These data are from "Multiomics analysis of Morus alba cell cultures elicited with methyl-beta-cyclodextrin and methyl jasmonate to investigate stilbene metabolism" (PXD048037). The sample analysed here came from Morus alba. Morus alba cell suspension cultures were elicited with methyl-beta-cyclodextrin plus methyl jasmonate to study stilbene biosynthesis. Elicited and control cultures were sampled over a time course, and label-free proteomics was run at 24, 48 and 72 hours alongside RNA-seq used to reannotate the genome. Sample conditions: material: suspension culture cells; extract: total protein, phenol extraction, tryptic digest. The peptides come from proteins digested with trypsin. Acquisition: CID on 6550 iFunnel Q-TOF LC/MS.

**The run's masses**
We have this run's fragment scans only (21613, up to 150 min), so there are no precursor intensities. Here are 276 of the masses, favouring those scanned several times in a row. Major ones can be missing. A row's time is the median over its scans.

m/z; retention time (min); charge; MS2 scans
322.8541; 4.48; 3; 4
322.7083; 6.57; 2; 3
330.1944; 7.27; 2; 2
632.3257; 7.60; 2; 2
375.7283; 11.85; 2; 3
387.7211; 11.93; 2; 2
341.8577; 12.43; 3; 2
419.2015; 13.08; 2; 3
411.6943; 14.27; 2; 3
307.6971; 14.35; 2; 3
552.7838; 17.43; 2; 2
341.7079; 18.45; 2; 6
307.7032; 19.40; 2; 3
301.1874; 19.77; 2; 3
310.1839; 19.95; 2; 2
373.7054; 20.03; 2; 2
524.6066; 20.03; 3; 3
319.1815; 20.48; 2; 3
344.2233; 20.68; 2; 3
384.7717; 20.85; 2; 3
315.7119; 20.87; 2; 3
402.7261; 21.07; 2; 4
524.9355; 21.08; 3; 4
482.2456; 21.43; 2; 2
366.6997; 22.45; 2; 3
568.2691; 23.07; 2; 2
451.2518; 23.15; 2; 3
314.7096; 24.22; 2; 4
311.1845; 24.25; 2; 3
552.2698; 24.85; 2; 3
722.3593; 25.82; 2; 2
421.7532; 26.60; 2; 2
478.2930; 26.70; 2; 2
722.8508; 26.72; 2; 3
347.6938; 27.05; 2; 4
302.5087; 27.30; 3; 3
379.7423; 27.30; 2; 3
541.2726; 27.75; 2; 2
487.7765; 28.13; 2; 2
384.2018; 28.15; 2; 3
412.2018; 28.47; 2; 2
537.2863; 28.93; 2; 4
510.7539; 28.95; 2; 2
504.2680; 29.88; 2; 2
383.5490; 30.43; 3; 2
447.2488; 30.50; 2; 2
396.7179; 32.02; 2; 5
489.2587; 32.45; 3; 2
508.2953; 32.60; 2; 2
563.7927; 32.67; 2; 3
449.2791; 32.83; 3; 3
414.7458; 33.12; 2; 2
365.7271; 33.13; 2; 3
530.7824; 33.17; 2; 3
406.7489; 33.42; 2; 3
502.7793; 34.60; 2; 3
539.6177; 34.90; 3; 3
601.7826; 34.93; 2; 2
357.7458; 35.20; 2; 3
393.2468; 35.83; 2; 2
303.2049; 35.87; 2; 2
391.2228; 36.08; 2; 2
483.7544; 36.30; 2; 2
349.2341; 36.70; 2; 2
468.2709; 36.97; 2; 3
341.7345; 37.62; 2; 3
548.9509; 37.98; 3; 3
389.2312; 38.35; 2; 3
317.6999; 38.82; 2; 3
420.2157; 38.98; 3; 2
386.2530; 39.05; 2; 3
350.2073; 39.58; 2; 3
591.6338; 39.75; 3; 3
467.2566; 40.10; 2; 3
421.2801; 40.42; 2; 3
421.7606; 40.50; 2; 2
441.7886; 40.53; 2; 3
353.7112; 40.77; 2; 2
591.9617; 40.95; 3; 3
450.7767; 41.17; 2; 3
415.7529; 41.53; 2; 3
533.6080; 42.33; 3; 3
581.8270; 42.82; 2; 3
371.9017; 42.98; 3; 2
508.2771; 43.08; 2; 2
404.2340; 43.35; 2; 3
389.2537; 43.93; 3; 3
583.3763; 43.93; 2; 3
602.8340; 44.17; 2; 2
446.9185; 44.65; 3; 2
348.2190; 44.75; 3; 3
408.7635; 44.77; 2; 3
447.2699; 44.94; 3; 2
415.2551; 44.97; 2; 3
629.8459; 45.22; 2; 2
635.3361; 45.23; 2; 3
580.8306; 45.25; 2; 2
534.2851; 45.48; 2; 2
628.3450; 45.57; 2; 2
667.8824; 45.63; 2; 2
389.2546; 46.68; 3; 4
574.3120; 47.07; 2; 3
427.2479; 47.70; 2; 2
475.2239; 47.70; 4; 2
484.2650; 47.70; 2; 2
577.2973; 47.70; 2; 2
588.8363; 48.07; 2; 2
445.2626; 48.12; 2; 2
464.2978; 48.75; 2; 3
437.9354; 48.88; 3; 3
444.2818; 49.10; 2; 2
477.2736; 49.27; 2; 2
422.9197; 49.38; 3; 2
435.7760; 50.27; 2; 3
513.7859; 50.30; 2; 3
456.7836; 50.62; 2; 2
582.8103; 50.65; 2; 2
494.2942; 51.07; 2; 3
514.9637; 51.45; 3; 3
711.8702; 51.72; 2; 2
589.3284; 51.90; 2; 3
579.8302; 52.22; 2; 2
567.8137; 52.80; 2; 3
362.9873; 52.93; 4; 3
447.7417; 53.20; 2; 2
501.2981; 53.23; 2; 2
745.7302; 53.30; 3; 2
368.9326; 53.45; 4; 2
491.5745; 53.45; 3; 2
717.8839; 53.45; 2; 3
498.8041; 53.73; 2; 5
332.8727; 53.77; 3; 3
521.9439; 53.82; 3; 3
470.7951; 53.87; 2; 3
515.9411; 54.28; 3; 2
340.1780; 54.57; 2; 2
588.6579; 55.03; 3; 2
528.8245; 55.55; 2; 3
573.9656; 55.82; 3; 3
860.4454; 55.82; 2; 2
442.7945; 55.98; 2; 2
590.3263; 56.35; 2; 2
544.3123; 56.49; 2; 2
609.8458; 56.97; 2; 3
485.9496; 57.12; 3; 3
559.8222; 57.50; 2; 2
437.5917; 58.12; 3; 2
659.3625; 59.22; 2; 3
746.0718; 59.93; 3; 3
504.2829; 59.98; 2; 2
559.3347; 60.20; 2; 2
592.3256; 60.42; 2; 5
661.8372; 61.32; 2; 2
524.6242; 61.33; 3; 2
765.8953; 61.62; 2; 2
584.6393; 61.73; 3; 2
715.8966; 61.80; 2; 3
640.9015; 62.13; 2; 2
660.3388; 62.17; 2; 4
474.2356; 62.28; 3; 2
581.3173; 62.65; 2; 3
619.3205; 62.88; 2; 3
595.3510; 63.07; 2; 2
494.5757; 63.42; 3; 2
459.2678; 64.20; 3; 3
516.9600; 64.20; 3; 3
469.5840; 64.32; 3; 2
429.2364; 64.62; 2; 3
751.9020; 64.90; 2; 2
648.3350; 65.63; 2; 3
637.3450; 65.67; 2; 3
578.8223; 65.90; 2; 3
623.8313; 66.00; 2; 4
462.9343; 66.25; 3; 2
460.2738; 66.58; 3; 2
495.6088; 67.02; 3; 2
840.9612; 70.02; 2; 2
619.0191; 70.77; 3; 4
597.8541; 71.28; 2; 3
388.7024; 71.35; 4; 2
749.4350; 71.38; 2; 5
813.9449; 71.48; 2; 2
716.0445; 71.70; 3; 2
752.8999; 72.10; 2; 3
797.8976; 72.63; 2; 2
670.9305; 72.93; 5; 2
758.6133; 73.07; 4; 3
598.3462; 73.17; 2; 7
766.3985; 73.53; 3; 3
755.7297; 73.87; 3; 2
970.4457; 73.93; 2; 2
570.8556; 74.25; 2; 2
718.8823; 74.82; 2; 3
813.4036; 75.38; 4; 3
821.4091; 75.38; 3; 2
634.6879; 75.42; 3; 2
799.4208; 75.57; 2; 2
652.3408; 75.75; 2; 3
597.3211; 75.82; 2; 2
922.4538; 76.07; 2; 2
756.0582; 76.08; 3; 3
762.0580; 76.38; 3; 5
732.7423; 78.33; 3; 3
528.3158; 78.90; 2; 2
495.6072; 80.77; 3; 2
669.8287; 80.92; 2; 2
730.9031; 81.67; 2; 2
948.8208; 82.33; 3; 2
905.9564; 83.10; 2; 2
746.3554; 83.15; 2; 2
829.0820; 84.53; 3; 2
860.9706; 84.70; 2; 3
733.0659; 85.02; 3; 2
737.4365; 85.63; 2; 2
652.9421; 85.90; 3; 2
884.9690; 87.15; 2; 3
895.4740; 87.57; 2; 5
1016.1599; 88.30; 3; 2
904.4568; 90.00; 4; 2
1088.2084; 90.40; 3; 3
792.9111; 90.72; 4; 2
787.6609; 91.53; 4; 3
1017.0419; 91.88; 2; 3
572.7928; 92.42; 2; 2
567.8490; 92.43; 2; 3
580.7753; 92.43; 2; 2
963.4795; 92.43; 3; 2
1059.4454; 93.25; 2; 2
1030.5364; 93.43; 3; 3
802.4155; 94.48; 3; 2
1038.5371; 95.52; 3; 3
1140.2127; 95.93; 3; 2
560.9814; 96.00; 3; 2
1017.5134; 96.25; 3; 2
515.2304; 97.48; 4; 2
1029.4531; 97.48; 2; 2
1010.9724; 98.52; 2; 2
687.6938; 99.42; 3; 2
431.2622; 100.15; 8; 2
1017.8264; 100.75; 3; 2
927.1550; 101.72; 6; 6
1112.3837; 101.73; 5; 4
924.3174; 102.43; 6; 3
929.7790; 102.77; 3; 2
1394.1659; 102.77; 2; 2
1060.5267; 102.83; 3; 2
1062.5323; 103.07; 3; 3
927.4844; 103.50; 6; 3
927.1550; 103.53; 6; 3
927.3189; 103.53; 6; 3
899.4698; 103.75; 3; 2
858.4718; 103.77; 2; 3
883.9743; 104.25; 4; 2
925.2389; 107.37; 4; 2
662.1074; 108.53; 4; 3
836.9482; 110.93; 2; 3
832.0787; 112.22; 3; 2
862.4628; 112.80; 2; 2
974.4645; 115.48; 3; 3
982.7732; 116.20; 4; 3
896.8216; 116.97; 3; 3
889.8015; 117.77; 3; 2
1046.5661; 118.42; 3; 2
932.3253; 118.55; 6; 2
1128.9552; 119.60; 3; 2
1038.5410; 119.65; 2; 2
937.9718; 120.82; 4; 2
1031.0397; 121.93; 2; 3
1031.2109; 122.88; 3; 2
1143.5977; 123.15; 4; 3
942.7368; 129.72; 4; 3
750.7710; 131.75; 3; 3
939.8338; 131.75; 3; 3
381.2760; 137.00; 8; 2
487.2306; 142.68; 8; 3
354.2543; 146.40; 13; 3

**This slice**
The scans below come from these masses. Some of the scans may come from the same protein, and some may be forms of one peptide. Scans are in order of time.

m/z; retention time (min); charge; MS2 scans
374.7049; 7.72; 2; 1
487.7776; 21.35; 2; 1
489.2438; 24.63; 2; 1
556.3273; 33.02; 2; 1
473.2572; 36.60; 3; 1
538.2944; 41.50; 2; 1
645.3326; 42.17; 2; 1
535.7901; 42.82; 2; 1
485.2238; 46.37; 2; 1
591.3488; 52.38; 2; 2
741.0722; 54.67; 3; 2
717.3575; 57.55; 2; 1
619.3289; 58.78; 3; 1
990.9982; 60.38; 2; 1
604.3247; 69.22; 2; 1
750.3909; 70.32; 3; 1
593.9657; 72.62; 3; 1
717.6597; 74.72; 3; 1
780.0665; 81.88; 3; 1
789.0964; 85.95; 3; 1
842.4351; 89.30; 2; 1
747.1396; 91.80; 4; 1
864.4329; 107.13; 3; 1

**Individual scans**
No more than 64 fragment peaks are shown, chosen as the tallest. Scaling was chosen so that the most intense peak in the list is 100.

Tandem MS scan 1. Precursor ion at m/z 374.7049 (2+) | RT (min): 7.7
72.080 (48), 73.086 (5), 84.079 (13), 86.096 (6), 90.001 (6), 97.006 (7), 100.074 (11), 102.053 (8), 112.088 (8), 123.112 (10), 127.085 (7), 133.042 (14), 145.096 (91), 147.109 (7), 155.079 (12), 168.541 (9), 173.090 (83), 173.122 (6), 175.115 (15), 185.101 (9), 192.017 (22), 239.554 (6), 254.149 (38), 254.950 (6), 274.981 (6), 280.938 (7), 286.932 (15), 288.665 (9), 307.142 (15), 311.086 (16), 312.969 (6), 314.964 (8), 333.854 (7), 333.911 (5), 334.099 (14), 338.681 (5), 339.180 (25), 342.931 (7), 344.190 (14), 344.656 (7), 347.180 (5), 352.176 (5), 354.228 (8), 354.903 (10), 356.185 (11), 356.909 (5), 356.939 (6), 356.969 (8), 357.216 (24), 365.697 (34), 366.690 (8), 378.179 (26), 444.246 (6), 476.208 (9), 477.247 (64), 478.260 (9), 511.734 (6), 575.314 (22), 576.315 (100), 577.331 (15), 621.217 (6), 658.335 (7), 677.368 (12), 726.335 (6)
Fragment ions:
* 72.08 = Imm-V
* 84.08 = Imm-K-NH3
* 133.04 = Imm-C(cam)
* 145.10 = a2
* 155.08 = b2-H2O
* 173.09 = b2
* 254.15 = b3-H2O
* 288.67 = y5++
* 307.14 = y2
* 339.18 = y6++
* 365.70 = prec-H2O++
* 378.18 = y3
* 477.25 = y4
* 576.32 = y5
* 677.37 = y6
Potential peptides:
  ATVVAC(+57.02)K - 0.95
Source protein: 2,3-bisphosphoglycerate-independent phosphoglycerate mutase (L484_022764, W9SCE4, Morus notabilis)

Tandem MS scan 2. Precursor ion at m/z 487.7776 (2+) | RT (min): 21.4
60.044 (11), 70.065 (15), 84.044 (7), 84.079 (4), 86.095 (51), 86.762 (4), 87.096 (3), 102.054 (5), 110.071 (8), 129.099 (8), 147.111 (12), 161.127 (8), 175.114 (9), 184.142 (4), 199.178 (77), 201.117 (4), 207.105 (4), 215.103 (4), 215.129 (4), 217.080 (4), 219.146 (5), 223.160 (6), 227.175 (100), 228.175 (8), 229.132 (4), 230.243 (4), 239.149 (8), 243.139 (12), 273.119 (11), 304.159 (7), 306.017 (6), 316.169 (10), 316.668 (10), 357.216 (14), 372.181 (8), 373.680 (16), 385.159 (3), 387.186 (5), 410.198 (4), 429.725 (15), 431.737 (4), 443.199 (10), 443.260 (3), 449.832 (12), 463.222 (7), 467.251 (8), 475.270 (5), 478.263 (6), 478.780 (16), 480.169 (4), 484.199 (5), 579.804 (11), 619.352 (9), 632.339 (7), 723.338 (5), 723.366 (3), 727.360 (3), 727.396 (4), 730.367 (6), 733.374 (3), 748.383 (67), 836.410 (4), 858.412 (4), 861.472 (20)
Fragment ions:
* 60.04 = Imm-S
* 84.04 = Imm-E-H2O
* 86.10 = Imm-L/I
* 102.05 = Imm-E
* 147.11 = y1
* 199.18 = a2
* 217.08 = int(ES)
* 227.18 = b2
* 273.12 = int(SGQ)
* 387.19 = int(LESG)
* 478.78 = prec-H2O++
* 619.35 = y6
* 727.40 = b7
* 730.37 = y7-H2O
* 748.38 = y7
* 861.47 = y8
Potential peptides:
  LLESGQVTK - 0.90
Source protein: 2-oxoglutarate dehydrogenase, mitochondrial (L484_025386, W9R2F3, Morus notabilis)

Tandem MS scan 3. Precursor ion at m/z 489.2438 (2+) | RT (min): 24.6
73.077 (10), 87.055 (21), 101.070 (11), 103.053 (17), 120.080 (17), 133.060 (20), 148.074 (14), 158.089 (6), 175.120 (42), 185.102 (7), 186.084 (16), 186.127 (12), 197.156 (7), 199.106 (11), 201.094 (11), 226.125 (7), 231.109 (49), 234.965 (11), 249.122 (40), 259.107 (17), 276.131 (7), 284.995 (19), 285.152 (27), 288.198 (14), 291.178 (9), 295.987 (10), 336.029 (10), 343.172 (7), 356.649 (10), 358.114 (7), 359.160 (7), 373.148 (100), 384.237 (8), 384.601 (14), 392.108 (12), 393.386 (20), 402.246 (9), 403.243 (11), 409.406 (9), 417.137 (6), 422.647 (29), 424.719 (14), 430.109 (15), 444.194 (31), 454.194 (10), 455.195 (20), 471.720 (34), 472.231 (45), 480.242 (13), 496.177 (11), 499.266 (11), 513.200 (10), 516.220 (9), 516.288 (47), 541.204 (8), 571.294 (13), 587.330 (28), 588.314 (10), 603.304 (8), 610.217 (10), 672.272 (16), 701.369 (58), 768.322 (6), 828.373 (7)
Fragment ions:
* 87.06 = Imm-N
* 120.08 = Imm-F
* 158.09 = y1-NH3
* 175.12 = y1
* 249.12 = a2
* 259.11 = b2-H2O
* 288.20 = y2
* 373.15 = b3-H2O
* 384.24 = y3-H2O
* 402.25 = y3
* 424.72 = y7++
* 444.19 = b4-H2O
* 480.24 = prec-H2O++
* 499.27 = y4-NH3
* 516.29 = y4
* 587.33 = y5
* 672.27 = b6-H2O
* 701.37 = y6
Potential peptides:
  EFNANNIR - 0.99
Source protein: Phospho-2-dehydro-3-deoxyheptonate aldolase (L484_012737, W9RWI1, Morus notabilis)

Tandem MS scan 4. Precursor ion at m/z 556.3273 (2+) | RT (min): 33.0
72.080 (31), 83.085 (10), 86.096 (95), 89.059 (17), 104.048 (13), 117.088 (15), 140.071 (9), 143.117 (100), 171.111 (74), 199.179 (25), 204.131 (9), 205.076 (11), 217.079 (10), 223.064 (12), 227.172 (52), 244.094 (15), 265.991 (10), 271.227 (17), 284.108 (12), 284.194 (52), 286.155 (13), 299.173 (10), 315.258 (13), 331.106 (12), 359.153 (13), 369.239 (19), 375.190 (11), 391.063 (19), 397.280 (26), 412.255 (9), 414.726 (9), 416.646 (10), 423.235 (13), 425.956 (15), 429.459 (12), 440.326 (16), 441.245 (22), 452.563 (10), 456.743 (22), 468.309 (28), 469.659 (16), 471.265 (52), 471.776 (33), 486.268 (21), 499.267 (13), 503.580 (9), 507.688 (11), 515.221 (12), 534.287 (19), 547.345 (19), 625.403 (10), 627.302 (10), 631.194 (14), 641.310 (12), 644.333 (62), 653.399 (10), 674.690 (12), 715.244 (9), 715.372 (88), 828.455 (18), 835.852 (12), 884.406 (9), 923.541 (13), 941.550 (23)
Fragment ions:
* 72.08 = Imm-V
* 86.10 = Imm-L/I
* 143.12 = a2
* 171.11 = b2
* 199.18 = int(LL-CO)
* 204.13 = y2
* 227.17 = int(LL)
* 284.19 = b3
* 397.28 = b4
* 414.73 = y9++
* 441.25 = y5-H2O
* 468.31 = b5
* 471.27 = y10++
* 625.40 = a7
* 627.30 = y7-NH3
* 644.33 = y7
* 653.40 = b7
* 715.37 = y8
* 828.46 = y9
* 923.54 = y10-H2O
* 941.55 = y10
Potential peptides:
  AVLLAGQPGTGK - 0.99
Source protein: RuvB-like helicase (L484_013017, W9RVL3, Morus notabilis)

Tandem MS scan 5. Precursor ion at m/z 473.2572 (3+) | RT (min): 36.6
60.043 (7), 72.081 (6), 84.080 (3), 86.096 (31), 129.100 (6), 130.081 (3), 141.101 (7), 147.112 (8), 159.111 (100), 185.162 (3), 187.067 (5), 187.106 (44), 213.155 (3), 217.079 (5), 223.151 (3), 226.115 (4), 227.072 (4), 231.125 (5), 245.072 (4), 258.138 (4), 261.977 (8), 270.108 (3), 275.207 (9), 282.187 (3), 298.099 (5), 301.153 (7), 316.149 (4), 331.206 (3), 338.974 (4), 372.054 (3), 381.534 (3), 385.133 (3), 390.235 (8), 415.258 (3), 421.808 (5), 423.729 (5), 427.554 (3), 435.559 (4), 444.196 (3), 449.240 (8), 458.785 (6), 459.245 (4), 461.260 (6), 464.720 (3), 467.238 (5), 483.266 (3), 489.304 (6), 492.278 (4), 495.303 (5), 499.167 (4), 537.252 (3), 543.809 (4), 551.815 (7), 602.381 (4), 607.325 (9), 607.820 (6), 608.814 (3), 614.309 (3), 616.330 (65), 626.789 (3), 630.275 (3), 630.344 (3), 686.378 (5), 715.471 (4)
Fragment ions:
* 72.08 = Imm-V
* 84.08 = Imm-K-NH3
* 86.10 = Imm-L/I
* 147.11 = y1
* 159.11 = a2
* 187.11 = b2
* 275.21 = y2
* 316.15 = b3
* 390.24 = y3
* 415.26 = y7++
* 458.79 = y8++
* 489.30 = y4
* 551.82 = y10++
* 602.38 = y5
* 607.33 = y11-H2O++
* 607.82 = y11-NH3++
* 616.33 = y11++
* 715.47 = y6
Potential peptides:
  SVEDASNLIVDKK - 0.99
Source protein: Protein disulfide-isomerase (L484_013361, W9R743, Morus notabilis)

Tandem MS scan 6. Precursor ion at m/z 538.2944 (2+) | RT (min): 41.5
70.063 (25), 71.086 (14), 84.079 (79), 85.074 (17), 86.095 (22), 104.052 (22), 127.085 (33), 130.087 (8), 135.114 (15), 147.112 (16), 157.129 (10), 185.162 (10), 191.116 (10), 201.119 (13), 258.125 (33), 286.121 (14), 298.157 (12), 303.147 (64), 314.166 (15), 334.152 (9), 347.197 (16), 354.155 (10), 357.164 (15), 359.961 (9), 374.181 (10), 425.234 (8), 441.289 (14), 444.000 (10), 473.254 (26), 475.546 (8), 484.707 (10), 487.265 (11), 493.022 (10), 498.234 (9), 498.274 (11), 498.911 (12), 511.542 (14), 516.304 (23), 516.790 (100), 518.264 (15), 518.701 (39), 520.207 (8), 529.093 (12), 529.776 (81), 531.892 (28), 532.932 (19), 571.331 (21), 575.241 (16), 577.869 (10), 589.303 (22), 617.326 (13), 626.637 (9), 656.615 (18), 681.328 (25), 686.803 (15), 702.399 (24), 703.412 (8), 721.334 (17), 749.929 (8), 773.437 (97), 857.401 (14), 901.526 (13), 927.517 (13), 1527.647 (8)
Fragment ions:
* 84.08 = Imm-K-NH3
* 86.10 = Imm-L/I
* 104.05 = Imm-M
* 130.09 = y1-NH3
* 147.11 = y1
* 286.12 = b2-NH3
* 303.15 = b2
* 347.20 = y3
* 374.18 = b3
* 487.27 = b4
* 529.78 = prec-NH3++
* 702.40 = y6
* 773.44 = y7
* 927.52 = y8-NH3
Potential peptides:
  MK(+43.01)ALEIAEK - 0.60
  (+43.01)-MKALEIAEK - 0.25
Source protein: 2,3-bisphosphoglycerate-independent phosphoglycerate mutase (L484_022764, W9SCE4, Morus notabilis)

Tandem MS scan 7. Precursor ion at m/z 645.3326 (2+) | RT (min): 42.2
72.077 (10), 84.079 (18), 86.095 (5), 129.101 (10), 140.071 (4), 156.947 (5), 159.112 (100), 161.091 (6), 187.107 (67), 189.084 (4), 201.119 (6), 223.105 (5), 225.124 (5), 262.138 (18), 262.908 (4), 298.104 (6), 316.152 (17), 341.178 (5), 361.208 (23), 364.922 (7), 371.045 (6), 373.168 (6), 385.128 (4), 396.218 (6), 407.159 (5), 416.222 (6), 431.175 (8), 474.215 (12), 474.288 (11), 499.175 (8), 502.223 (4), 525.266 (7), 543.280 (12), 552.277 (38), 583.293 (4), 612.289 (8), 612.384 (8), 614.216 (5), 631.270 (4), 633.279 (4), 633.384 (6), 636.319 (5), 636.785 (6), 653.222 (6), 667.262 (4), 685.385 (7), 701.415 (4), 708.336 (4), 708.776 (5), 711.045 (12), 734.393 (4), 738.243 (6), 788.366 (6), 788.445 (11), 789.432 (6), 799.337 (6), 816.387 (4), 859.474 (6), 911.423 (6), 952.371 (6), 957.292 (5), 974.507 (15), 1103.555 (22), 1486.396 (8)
Against scan 5, the neutral mass is about 128.10 Da lighter. The peaks in common include that scan's b2 and b3. Moved by the same mass, divided by the ion's charge: that scan's y3 to 262.14 (y2 here), y4 to 361.21 (y3 here), y5 to 474.29 (y4 here), y11++ to 552.28 (y10++ here).
Fragment ions:
* 84.08 = Imm-K-NH3
* 86.10 = Imm-L/I
* 129.10 = y1-H2O
* 159.11 = a2
* 187.11 = b2
* 262.14 = y2
* 316.15 = b3
* 361.21 = y3
* 431.18 = b4
* 474.22 = a5
* 474.29 = y4
* 502.22 = b5
* 543.28 = y10-H2O++
* 552.28 = y10++
* 636.32 = prec-H2O++
* 701.42 = y6
* 788.45 = y7
* 799.34 = b8-NH3
* 816.39 = b8
* 859.47 = y8
* 974.51 = y9
* 1103.56 = y10
Potential peptides:
  SVEDASNLIVDK - 0.99
Source protein: Protein disulfide-isomerase (L484_013361, W9R743, Morus notabilis)

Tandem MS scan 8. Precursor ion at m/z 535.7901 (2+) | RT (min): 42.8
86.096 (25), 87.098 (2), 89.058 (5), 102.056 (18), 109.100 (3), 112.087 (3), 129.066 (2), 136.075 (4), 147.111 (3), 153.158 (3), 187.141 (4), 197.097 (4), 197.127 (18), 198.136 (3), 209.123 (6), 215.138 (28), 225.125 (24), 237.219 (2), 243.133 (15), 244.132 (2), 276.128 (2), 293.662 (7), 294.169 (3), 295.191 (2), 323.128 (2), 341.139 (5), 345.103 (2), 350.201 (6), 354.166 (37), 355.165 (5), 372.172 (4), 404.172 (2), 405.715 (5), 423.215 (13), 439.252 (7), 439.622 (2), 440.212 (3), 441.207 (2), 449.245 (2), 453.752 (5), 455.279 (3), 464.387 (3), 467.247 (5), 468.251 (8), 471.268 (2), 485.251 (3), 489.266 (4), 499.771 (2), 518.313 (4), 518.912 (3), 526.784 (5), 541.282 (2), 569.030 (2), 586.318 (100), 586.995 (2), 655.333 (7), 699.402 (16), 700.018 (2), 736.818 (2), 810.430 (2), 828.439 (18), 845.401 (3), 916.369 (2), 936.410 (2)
Fragment ions:
* 86.10 = Imm-L/I
* 87.10 = Imm-L/I iso1
* 102.06 = a1
* 147.11 = y1
* 215.14 = a2
* 225.13 = b2-H2O
* 243.13 = b2
* 293.66 = y5++
* 350.20 = y6++
* 354.17 = b3-H2O
* 372.17 = b3
* 405.72 = y7-H2O++
* 440.21 = int(PENV)
* 467.25 = b4-H2O
* 471.27 = y8++
* 485.25 = b4
* 489.27 = y4
* 526.78 = prec-H2O++
* 586.32 = y5
* 699.40 = y6
* 810.43 = y7-H2O
* 828.44 = y7
Potential peptides:
  EIELPENVK - 0.99
Source protein: SHSP domain-containing protein (L484_005024, W9RRW7, Morus notabilis)

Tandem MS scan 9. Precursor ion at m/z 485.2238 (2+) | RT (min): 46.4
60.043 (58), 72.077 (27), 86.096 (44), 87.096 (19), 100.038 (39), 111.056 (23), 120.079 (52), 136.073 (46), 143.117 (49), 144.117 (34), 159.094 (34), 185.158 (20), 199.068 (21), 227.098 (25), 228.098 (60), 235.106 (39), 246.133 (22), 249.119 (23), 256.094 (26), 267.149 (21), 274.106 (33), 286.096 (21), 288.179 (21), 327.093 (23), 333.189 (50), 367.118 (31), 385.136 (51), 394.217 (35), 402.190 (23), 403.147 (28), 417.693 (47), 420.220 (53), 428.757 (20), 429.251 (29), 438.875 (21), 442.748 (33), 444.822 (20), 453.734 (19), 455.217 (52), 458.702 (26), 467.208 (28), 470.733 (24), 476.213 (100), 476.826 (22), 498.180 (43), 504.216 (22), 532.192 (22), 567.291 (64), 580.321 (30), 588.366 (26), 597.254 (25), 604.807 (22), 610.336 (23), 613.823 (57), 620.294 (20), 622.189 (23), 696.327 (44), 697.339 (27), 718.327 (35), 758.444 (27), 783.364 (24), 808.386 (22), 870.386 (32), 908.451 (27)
Fragment ions:
* 60.04 = Imm-S
* 100.04 = b1
* 120.08 = Imm-F
* 159.09 = Imm-W
* 256.09 = b3-H2O
* 274.11 = b3
* 333.19 = y2
* 385.14 = b4-H2O
* 403.15 = b4
* 420.22 = y3
* 476.21 = prec-H2O++
* 532.19 = b5-H2O
* 567.29 = y4
* 696.33 = y5
* 783.36 = y6
* 870.39 = y7
Potential peptides:
  (+42.01)-GSSEFSWK - 0.90
Source protein: 2,3-bisphosphoglycerate-independent phosphoglycerate mutase (L484_022764, W9SCE4, Morus notabilis)

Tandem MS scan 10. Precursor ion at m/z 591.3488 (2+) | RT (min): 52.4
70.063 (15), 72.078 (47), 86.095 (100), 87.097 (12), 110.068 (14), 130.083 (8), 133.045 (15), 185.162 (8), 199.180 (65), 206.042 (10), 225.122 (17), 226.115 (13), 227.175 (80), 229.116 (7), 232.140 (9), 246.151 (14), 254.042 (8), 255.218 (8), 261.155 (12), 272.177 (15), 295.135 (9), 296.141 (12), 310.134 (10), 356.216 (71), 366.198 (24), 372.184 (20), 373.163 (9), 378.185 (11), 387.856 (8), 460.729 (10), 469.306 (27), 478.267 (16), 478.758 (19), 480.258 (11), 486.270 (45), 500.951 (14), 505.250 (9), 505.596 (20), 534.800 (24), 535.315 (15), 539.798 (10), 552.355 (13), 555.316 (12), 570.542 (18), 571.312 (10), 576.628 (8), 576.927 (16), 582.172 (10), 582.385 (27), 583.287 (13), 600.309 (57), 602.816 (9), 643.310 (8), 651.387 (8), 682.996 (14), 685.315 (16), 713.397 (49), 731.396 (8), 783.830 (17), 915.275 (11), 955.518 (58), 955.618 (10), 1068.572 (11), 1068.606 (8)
Fragment ions:
* 70.06 = Imm-P
* 86.10 = Imm-L/I
* 87.10 = Imm-L/I iso1
* 199.18 = a2
* 227.18 = b2
* 261.16 = y2
* 356.22 = b3
* 372.18 = y3-NH3
* 469.31 = b4
* 478.27 = y8++
* 486.27 = y4
* 534.80 = y9++
* 582.39 = b5
* 583.29 = y5-NH3
* 600.31 = y5
* 713.40 = y6
* 955.52 = y8
* 1068.61 = y9
Potential peptides:
  LIEILNPQNK - 0.99
Source protein: Phospho-2-dehydro-3-deoxyheptonate aldolase (L484_012737, W9RWI1, Morus notabilis)

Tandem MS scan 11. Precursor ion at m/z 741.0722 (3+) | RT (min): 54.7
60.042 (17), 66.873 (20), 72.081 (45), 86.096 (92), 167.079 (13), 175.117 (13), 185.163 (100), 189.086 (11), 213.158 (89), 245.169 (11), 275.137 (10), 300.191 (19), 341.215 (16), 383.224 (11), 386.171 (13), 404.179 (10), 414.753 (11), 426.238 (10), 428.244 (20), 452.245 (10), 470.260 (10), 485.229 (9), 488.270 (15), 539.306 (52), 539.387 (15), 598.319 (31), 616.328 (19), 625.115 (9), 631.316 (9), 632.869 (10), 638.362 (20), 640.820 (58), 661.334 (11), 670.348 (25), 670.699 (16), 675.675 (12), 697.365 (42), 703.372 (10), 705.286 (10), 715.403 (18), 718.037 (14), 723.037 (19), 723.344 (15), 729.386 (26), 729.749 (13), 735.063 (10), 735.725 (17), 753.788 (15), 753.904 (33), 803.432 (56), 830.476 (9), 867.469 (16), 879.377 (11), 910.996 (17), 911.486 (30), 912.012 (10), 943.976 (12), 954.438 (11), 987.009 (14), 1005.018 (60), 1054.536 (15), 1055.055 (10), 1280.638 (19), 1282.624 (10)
Fragment ions:
* 72.08 = Imm-V
* 86.10 = Imm-L/I
* 175.12 = y1
* 185.16 = a2
* 189.09 = int(ST)
* 213.16 = b2
* 300.19 = b3
* 341.22 = int(QVI)
* 383.22 = b4-H2O
* 404.18 = int(STSQ)
* 470.26 = b5-H2O
* 488.27 = b5
* 539.31 = y5
* 598.32 = b6-H2O
* 616.33 = b6
* 638.36 = y6
* 640.82 = y12++
* 670.35 = y19+++
* 697.37 = y13++
* 703.37 = y20+++
* 715.40 = b7
* 735.06 = prec-H2O+++
* 753.90 = y14++
* 803.43 = y15++
* 867.47 = y16++
* 911.00 = y17++
* 1005.02 = y19++
* 1280.64 = y12
Potential peptides:
  LVSTSQVILPNSENTVGGHLR - 0.75

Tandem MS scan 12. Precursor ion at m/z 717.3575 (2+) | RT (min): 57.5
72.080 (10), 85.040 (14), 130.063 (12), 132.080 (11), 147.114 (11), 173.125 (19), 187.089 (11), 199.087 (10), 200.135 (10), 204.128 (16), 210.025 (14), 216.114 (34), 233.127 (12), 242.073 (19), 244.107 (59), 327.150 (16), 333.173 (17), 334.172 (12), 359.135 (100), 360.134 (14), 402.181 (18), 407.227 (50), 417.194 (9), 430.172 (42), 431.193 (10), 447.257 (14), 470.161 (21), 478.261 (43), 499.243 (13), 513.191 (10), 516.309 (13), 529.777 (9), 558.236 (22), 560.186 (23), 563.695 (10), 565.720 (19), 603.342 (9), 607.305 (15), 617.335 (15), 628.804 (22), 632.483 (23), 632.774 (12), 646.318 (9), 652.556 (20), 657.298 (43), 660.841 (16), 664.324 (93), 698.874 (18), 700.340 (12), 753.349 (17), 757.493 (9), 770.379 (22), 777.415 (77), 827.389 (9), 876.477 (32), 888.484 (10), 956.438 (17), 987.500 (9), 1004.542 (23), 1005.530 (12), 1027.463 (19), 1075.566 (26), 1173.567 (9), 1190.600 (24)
Fragment ions:
* 72.08 = Imm-V
* 147.11 = y1
* 216.11 = a2
* 244.11 = b2
* 359.14 = b3
* 407.23 = y3
* 430.17 = b4
* 478.26 = y4
* 529.78 = y10-NH3++
* 558.24 = b5
* 607.31 = y5
* 646.32 = y6-H2O
* 657.30 = b6
* 664.32 = y6
* 753.35 = b7-NH3
* 770.38 = b7
* 777.42 = y7
* 827.39 = b8
* 876.48 = y8
* 956.44 = b9
* 987.50 = y9-NH3
* 1004.54 = y9
* 1075.57 = y10
* 1173.57 = y11-NH3
* 1190.60 = y11
Potential peptides:
  GWDAQVLGEAPYK - 0.99
Source protein: 2,3-bisphosphoglycerate-independent phosphoglycerate mutase (L484_022764, W9SCE4, Morus notabilis)

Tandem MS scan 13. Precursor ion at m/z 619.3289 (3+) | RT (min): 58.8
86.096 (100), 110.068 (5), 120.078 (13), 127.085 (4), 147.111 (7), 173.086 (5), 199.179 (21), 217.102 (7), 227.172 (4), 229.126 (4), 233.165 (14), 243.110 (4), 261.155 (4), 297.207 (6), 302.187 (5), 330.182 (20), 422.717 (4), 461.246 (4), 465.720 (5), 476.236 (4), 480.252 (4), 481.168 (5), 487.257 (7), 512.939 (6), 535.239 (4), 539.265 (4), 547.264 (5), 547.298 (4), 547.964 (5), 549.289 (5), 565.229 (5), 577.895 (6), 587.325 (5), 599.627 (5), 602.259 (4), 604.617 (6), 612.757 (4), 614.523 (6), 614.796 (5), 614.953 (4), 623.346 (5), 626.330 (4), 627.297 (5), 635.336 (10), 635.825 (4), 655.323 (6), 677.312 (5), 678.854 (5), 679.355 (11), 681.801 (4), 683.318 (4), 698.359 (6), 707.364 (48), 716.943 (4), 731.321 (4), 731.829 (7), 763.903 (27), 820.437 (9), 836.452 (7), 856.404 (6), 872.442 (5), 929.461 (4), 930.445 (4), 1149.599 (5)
Fragment ions:
* 86.10 = Imm-L/I
* 110.07 = Imm-H
* 199.18 = int(II-CO)
* 217.10 = b2
* 227.17 = int(II)
* 229.13 = y2-NH3
* 302.19 = a3
* 330.18 = b3
* 480.25 = y4
* 487.26 = y9++
* 547.30 = y17+++
* 549.29 = y11-H2O++
* 587.33 = b6
* 626.33 = b7-H2O
* 635.34 = y13++
* 678.85 = y14++
* 698.36 = y15-H2O++
* 707.36 = y15++
* 763.90 = y16++
* 820.44 = y17++
* 836.45 = y8
Potential peptides:
  LCIIGSGPAAHTAAIYAAR - 0.90
Source protein: Thioredoxin reductase 2 (L484_007054, W9RKP0, Morus notabilis)

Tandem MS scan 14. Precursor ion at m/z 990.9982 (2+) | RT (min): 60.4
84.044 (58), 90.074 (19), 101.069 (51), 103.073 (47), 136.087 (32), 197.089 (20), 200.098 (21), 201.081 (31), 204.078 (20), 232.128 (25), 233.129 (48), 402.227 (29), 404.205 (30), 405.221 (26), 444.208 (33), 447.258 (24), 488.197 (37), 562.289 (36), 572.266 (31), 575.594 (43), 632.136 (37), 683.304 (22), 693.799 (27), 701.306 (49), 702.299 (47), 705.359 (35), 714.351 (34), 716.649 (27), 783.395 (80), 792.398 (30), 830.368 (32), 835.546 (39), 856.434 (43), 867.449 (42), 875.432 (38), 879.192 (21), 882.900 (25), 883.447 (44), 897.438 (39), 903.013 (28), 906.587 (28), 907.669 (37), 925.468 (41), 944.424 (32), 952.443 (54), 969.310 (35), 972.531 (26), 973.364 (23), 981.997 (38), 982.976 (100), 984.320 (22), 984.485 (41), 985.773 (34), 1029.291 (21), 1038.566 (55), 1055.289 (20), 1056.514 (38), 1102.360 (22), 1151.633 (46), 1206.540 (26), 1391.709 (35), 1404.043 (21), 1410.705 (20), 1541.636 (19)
Fragment ions:
* 84.04 = Imm-E-H2O
* 101.07 = Imm-Q
* 197.09 = b2-H2O
* 404.21 = y3
* 444.21 = b4
* 488.20 = int(TQEE)
* 572.27 = b5
* 683.30 = b6-H2O
* 701.31 = b6
* 705.36 = y12++
* 783.40 = y6
* 875.43 = y15-NH3++
* 925.47 = y8
* 982.00 = prec-H2O++
* 1038.57 = y9
* 1056.51 = b9
* 1151.63 = y10
* 1391.71 = y12-H2O
Potential peptides:
  (+42.01)-TAQTQEELLAAHLEQEK - 0.90
Source protein: Nascent polypeptide-associated complex subunit alpha-like protein (L484_002489, W9S3Y1, Morus notabilis)

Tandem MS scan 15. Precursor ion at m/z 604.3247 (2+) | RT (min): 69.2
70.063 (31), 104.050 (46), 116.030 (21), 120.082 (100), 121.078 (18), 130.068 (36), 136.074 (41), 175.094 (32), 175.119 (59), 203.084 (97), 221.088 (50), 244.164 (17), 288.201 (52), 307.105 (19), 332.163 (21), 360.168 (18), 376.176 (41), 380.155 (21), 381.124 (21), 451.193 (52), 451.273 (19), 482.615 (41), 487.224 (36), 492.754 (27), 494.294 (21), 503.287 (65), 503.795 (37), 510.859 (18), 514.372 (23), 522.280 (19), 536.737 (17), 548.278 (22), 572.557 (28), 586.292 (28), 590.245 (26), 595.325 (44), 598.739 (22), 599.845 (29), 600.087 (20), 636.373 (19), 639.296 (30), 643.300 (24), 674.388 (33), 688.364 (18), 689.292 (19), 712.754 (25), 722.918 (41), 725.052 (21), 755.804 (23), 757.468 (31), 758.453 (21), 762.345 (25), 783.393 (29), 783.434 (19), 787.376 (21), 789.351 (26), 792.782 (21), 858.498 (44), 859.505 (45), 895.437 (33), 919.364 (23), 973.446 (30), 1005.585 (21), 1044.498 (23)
Fragment ions:
* 104.05 = Imm-M
* 120.08 = Imm-F
* 175.12 = y1
* 203.08 = b2
* 288.20 = y2
* 451.19 = b4
* 494.29 = y9-H2O++
* 503.29 = y9++
* 514.37 = y4
* 595.33 = prec-H2O++
* 757.47 = y7
* 789.35 = b8-H2O
* 858.50 = y8
* 859.51 = y8 iso1
* 1005.59 = y9
Potential peptides:
  MAFTGDALLIR - 0.90
Source protein: Hydroxyacylglutathione hydrolase 3 (L484_020941, W9QE64, Morus notabilis)

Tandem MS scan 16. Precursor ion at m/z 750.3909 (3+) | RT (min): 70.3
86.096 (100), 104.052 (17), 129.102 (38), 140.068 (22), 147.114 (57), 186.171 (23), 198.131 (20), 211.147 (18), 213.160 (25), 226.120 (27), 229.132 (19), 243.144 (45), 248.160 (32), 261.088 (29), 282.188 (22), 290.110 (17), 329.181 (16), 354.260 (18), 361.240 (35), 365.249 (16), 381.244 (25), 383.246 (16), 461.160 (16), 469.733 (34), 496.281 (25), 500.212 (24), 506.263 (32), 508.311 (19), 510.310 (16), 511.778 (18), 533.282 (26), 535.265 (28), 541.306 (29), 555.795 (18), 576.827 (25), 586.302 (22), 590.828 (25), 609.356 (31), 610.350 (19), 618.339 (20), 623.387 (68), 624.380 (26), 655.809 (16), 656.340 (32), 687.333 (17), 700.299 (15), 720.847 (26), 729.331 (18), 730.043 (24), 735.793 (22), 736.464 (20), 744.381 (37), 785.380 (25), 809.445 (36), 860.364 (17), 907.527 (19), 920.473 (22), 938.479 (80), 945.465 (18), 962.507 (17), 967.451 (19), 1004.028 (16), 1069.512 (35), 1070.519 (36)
Fragment ions:
* 86.10 = Imm-L/I
* 104.05 = Imm-M
* 129.10 = y1-H2O
* 147.11 = y1
* 213.16 = int(VI)
* 226.12 = b2-NH3
* 243.14 = b2
* 248.16 = y2
* 261.09 = int(ME)
* 361.24 = y3
* 508.31 = y4
* 511.78 = b11++
* 535.27 = y9++
* 590.83 = b13++
* 609.36 = y5
* 623.39 = b6
* 656.34 = b14++
* 720.85 = b15++
* 736.46 = b7
* 744.38 = prec-H2O+++
* 785.38 = b16++
* 809.45 = y7
* 907.53 = b10
* 920.47 = y8-H2O
* 938.48 = y8
* 1004.03 = y20++
* 1069.51 = y9
* 1070.52 = y9 iso1
Potential peptides:
  NKPLAVIGGGDSAMEEATFLTK - 0.99
Source protein: Thioredoxin reductase 2 (L484_007054, W9RKP0, Morus notabilis)

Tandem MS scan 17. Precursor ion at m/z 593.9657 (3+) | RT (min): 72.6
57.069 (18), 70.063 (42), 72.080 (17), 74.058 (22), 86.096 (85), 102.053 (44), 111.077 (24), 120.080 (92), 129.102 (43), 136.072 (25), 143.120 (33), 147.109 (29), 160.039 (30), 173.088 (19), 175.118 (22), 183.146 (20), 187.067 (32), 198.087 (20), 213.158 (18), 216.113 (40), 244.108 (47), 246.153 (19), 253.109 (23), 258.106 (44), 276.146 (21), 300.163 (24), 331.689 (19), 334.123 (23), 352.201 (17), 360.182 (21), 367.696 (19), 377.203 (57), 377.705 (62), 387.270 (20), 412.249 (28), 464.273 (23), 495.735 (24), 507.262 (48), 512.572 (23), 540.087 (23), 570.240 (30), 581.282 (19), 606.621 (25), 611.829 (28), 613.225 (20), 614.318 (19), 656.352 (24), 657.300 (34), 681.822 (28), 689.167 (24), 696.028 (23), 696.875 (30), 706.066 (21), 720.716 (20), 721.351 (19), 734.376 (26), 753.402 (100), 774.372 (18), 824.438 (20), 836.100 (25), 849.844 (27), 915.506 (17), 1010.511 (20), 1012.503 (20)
Against scan 12, this peptide measures about 346.17 Da heavier. Shared peaks include that scan's b2 and b6. Shifted by that mass: that scan's y3 to 753.40 (y5 here), y4 to 824.44 (y6 here), y6 to 1010.51 (y8 here).
Fragment ions:
* 70.06 = Imm-P
* 72.08 = Imm-V
* 86.10 = Imm-L/I
* 120.08 = Imm-F
* 175.12 = y1
* 216.11 = a2
* 244.11 = b2
* 258.11 = int(GEA)
* 377.20 = y5++
* 611.83 = y10++
* 656.35 = y4
* 657.30 = b6
* 721.35 = b13-NH3++
* 753.40 = y5
* 824.44 = y6
* 1010.51 = y8
Potential peptides:
  GWDAQVLGEAPYK(+43.01)FR - 0.85
Source protein: 2,3-bisphosphoglycerate-independent phosphoglycerate mutase (L484_022764, W9SCE4, Morus notabilis)

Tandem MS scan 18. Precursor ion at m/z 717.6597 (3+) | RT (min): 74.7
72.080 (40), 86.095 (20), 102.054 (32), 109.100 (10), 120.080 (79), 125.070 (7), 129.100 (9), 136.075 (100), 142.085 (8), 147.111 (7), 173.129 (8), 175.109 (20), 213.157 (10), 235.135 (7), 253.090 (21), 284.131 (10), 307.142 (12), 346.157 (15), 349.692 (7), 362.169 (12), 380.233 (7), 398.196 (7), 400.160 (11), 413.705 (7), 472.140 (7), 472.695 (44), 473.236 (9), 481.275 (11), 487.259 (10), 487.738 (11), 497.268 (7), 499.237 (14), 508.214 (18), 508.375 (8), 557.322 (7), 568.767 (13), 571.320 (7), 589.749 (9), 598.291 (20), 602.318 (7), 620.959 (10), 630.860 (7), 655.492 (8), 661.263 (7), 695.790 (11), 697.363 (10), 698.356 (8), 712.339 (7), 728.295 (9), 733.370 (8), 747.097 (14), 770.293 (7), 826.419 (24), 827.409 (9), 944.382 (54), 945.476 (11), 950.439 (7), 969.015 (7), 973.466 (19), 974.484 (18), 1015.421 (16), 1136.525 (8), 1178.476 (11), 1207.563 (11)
Fragment ions:
* 72.08 = Imm-V
* 102.05 = Imm-E
* 120.08 = Imm-F
* 129.10 = y1-H2O
* 136.08 = Imm-Y
* 147.11 = y1
* 253.09 = b2
* 307.14 = y2
* 362.17 = int(DFV)
* 400.16 = b3
* 413.71 = b7++
* 472.70 = y7++
* 499.24 = b4
* 508.21 = y8++
* 568.77 = b9++
* 589.75 = y9++
* 598.29 = b5
* 661.26 = y5
* 697.36 = b6
* 826.42 = b7
* 944.38 = y7
* 945.48 = a8
* 973.47 = b8
* 1015.42 = y8
* 1136.53 = b9
* 1178.48 = y9
* 1207.56 = b10
Potential peptides:
  HDFVVVEFYAPWC(+57.02)GHC(+57.02)K - 0.99
Source protein: Protein disulfide-isomerase (L484_013361, W9R743, Morus notabilis)

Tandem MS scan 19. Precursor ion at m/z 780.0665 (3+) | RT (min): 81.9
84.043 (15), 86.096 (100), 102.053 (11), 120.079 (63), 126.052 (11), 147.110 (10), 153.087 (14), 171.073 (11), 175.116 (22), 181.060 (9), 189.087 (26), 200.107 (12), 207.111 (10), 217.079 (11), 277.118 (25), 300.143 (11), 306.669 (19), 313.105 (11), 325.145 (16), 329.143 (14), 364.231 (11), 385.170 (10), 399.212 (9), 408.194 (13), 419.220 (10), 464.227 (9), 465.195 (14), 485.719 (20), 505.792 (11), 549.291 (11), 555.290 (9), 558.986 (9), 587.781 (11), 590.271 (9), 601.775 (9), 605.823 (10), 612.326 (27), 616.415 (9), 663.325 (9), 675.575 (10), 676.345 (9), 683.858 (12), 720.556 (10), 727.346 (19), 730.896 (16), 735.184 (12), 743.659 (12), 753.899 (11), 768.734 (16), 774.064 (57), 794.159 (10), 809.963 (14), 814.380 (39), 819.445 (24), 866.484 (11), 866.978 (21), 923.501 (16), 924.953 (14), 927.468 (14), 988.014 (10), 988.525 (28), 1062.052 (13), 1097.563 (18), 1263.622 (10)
Fragment ions:
* 84.04 = Imm-E-H2O
* 86.10 = Imm-L/I
* 120.08 = Imm-F
* 175.12 = y1
* 189.09 = a2
* 200.11 = y3++
* 217.08 = b2
* 277.12 = int(FQ(+0.98))
* 306.67 = y6++
* 329.14 = int(DGGV)
* 364.23 = int(LHL)
* 399.21 = y3
* 464.23 = y9++
* 549.29 = y11++
* 555.29 = y5
* 605.82 = y12++
* 612.33 = y6
* 727.35 = y7
* 730.90 = y14++
* 753.90 = b14-H2O++
* 774.06 = prec-H2O+++
* 814.38 = y8
* 866.48 = y17++
* 866.98 = y17++ iso1
* 923.50 = y18++
* 927.47 = y9
* 988.01 = y19++
* 1097.56 = y11
Potential peptides:
  ESFQ(+0.98)NGTLHLIGLLSDGGVHSR - 0.70
  ESFQN(+0.98)GTLHLIGLLSDGGVHSR - 0.25
Source protein: 2,3-bisphosphoglycerate-independent phosphoglycerate mutase (L484_022764, W9SCE4, Morus notabilis)

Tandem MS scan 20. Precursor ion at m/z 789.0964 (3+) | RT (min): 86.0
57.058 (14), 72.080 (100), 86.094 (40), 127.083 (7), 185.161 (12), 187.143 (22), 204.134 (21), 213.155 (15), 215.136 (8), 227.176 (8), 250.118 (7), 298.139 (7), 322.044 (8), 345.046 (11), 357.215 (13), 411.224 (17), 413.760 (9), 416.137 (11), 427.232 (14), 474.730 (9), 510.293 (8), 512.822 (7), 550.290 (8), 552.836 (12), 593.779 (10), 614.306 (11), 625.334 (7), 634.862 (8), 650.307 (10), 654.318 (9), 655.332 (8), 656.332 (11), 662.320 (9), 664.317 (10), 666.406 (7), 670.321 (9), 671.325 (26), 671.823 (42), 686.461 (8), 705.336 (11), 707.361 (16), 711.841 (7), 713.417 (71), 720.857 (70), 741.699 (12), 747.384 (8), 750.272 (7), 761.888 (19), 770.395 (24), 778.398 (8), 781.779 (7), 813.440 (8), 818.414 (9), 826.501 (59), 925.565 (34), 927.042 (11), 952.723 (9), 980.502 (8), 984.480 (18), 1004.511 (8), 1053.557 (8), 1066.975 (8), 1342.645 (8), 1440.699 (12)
Fragment ions:
* 72.08 = Imm-V
* 86.09 = Imm-L/I
* 187.14 = a2
* 204.13 = y2
* 215.14 = b2
* 298.14 = int(PAE)
* 357.22 = y7++
* 411.22 = int(LPAE)
* 413.76 = y8++
* 427.23 = b8++
* 510.29 = int(PAEIV)
* 512.82 = y10++
* 634.86 = y12++
* 662.32 = b12-H2O++
* 671.33 = b12++
* 671.82 = b12++ iso1
* 711.84 = b13-H2O++
* 713.42 = y7
* 720.86 = b13++
* 770.40 = b14++
* 826.50 = y8
* 925.57 = y9
* 984.48 = b9
* 1440.70 = b13
Potential peptides:
  TLTTVHEAMLEDVVLPAEIVGK - 0.90
Source protein: 40S ribosomal protein S7 (L484_019950, W9R7J6, Morus notabilis)

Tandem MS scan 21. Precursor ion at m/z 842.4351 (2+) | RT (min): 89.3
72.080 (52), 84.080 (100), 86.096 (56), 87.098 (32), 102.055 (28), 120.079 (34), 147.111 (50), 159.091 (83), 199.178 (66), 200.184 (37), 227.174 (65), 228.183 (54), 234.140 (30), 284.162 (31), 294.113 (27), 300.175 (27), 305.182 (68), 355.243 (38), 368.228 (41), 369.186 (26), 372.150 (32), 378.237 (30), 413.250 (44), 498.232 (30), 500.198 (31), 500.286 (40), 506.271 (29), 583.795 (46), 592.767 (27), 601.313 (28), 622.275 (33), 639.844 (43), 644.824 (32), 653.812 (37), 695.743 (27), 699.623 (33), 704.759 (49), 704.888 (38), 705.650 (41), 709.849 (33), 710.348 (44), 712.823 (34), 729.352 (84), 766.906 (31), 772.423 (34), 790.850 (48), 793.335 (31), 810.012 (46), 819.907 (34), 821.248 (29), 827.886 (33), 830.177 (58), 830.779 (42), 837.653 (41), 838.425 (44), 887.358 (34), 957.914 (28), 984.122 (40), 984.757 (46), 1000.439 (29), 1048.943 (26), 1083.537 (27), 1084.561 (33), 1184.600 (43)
Fragment ions:
* 84.08 = Imm-K-NH3
* 86.10 = Imm-L/I
* 102.06 = Imm-E
* 120.08 = Imm-F
* 147.11 = y1
* 159.09 = Imm-W
* 199.18 = a2
* 227.17 = b2
* 234.14 = y2
* 305.18 = y3
* 413.25 = b3
* 500.29 = b4
* 583.80 = y10-H2O++
* 729.35 = y12++
* 1083.54 = y9
* 1184.60 = y10
Potential peptides:
  LIWSTQFENFLASK - 0.90
Source protein: 2-oxoglutarate dehydrogenase, mitochondrial (L484_025386, W9R2F3, Morus notabilis)

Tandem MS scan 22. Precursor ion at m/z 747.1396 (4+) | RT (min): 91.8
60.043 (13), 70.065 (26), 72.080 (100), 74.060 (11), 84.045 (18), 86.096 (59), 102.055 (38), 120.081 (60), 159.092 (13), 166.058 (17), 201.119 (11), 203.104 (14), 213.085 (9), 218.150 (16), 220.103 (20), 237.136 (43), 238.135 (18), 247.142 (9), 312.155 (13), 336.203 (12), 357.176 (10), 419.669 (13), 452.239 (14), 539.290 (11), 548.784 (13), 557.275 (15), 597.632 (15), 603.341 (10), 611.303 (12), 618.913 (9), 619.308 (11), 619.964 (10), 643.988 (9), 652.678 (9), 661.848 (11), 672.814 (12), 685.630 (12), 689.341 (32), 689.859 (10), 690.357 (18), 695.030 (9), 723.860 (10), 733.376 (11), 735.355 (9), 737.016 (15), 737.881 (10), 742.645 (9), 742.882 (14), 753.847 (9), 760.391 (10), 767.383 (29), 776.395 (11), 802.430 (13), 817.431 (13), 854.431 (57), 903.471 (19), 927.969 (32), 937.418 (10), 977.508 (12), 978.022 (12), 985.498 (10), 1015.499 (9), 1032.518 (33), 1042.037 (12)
Fragment ions:
* 60.04 = Imm-S
* 72.08 = Imm-V
* 74.06 = y1++
* 84.05 = Imm-E-H2O
* 86.10 = Imm-L/I
* 102.06 = Imm-E
* 120.08 = Imm-F
* 218.15 = y2
* 237.14 = b2
* 247.14 = int(FV)
* 336.20 = b3
* 357.18 = int(LEN)
* 452.24 = y8++
* 603.34 = b11++
* 689.34 = y6
* 695.03 = b20+++
* 723.86 = b14-H2O++
* 742.65 = prec-H2O++++
* 742.88 = prec-NH3++++
* 767.38 = b15-H2O++
* 776.40 = b15++
* 802.43 = y7
* 854.43 = b17++
* 903.47 = y8
* 927.97 = b18++
* 977.51 = b19++
* 1015.50 = y9-NH3
* 1032.52 = y9
* 1042.04 = b20++
Potential peptides:
  VHVLTDGRDVLDGSSVGFVETLENDLAK - 0.90
Source protein: 2,3-bisphosphoglycerate-independent phosphoglycerate mutase (L484_022764, W9SCE4, Morus notabilis)

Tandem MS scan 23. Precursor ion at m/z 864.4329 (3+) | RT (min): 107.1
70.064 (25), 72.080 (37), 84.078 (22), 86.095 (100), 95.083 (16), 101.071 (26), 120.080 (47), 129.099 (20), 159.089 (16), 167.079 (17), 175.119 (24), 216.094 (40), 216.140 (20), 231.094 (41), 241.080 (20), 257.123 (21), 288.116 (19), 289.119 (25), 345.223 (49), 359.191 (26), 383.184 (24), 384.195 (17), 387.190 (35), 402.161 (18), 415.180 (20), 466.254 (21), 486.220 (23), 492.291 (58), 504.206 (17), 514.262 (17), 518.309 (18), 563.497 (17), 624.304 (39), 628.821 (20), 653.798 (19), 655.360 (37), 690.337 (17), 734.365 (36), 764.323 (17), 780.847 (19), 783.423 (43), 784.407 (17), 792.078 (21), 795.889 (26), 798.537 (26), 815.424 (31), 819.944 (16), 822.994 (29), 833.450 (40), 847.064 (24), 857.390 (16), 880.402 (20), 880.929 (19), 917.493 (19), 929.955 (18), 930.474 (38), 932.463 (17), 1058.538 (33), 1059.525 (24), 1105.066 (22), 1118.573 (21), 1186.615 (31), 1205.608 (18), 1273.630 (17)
Fragment ions:
* 72.08 = Imm-V
* 86.10 = Imm-L/I
* 101.07 = Imm-Q
* 120.08 = Imm-F
* 175.12 = y1
* 231.09 = b2
* 257.12 = int(QGA)
* 288.12 = b3
* 345.22 = y3
* 359.19 = a4
* 387.19 = b4
* 415.18 = int(GDLE)
* 492.29 = y4
* 655.36 = y5
* 734.37 = b7
* 783.42 = y6
* 815.42 = b8-H2O
* 833.45 = b8
* 930.47 = y7
* 1058.54 = y9
* 1059.53 = y19++
* 1118.57 = b11
* 1186.62 = y10
* 1273.63 = y11
Potential peptides:
  TEGVSFLVGDLEASQGAFQYFGLR - 0.99
Source protein: Protein disulfide-isomerase (L484_013361, W9R743, Morus notabilis)

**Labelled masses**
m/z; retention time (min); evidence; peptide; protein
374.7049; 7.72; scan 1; ATVVAC(+57.02)K; 2,3-bisphosphoglycerate-independent phosphoglycerate mutase (W9SCE4)
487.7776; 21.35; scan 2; LLESGQVTK; 2-oxoglutarate dehydrogenase, mitochondrial (W9R2F3)
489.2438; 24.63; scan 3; EFNANNIR; Phospho-2-dehydro-3-deoxyheptonate aldolase (W9RWI1)
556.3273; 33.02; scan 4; AVLLAGQPGTGK; RuvB-like helicase (W9RVL3)
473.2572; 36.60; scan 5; SVEDASNLIVDKK; Protein disulfide-isomerase (W9R743)
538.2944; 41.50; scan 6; MK(+43.01)ALEIAEK (site uncertain); 2,3-bisphosphoglycerate-independent phosphoglycerate mutase (W9SCE4)
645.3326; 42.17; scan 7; SVEDASNLIVDK; Protein disulfide-isomerase (W9R743)
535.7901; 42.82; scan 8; EIELPENVK; SHSP domain-containing protein (W9RRW7)
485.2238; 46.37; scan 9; (+42.01)-GSSEFSWK; 2,3-bisphosphoglycerate-independent phosphoglycerate mutase (W9SCE4)
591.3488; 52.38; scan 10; LIEILNPQNK; Phospho-2-dehydro-3-deoxyheptonate aldolase (W9RWI1)
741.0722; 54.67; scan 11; LVSTSQVILPNSENTVGGHLR (uncertain); -
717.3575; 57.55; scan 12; GWDAQVLGEAPYK; 2,3-bisphosphoglycerate-independent phosphoglycerate mutase (W9SCE4)
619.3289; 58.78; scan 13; LCIIGSGPAAHTAAIYAAR; Thioredoxin reductase 2 (W9RKP0)
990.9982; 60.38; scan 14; (+42.01)-TAQTQEELLAAHLEQEK; Nascent polypeptide-associated complex subunit alpha-like protein (W9S3Y1)
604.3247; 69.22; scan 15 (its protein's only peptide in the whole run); MAFTGDALLIR; Hydroxyacylglutathione hydrolase 3 (W9QE64) (rests on one peptide)
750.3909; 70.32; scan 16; NKPLAVIGGGDSAMEEATFLTK; Thioredoxin reductase 2 (W9RKP0)
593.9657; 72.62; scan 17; GWDAQVLGEAPYK(+43.01)FR; 2,3-bisphosphoglycerate-independent phosphoglycerate mutase (W9SCE4)
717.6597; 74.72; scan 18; HDFVVVEFYAPWC(+57.02)GHC(+57.02)K; Protein disulfide-isomerase (W9R743)
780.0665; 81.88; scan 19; ESFQ(+0.98)NGTLHLIGLLSDGGVHSR (site uncertain); 2,3-bisphosphoglycerate-independent phosphoglycerate mutase (W9SCE4)
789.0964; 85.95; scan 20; TLTTVHEAMLEDVVLPAEIVGK; 40S ribosomal protein S7 (W9R7J6)
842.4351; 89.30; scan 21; LIWSTQFENFLASK; 2-oxoglutarate dehydrogenase, mitochondrial (W9R2F3)
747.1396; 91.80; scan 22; VHVLTDGRDVLDGSSVGFVETLENDLAK; 2,3-bisphosphoglycerate-independent phosphoglycerate mutase (W9SCE4)
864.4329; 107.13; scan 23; TEGVSFLVGDLEASQGAFQYFGLR; Protein disulfide-isomerase (W9R743)

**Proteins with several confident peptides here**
- Scans 1, 6, 9, 12, 17, 19 and 22: 7 peptides of 2,3-bisphosphoglycerate-independent phosphoglycerate mutase (L484_022764, W9SCE4, Morus notabilis). These scans cover residues 2-9, 121-142, 163-190, 224-238, 401-409 and 440-446 of its 559 residues.
- Scans 2 and 21: 2 peptides of 2-oxoglutarate dehydrogenase, mitochondrial (L484_025386, W9R2F3, Morus notabilis). These scans cover residues 243-256 and 533-541 of its 1020 residues.
- Scans 3 and 10: 2 peptides of Phospho-2-dehydro-3-deoxyheptonate aldolase (L484_012737, W9RWI1, Morus notabilis). These scans cover residues 164-171 and 392-401 of its 550 residues.
- Scans 5, 7, 18 and 23: 4 peptides of Protein disulfide-isomerase (L484_013361, W9R743, Morus notabilis). These scans cover residues 46-62, 148-160 and 296-319 of its 502 residues.
- Scans 13 and 16: 2 peptides of Thioredoxin reductase 2 (L484_007054, W9RKP0, Morus notabilis). These scans cover residues 58-76 and 208-229 of its 372 residues.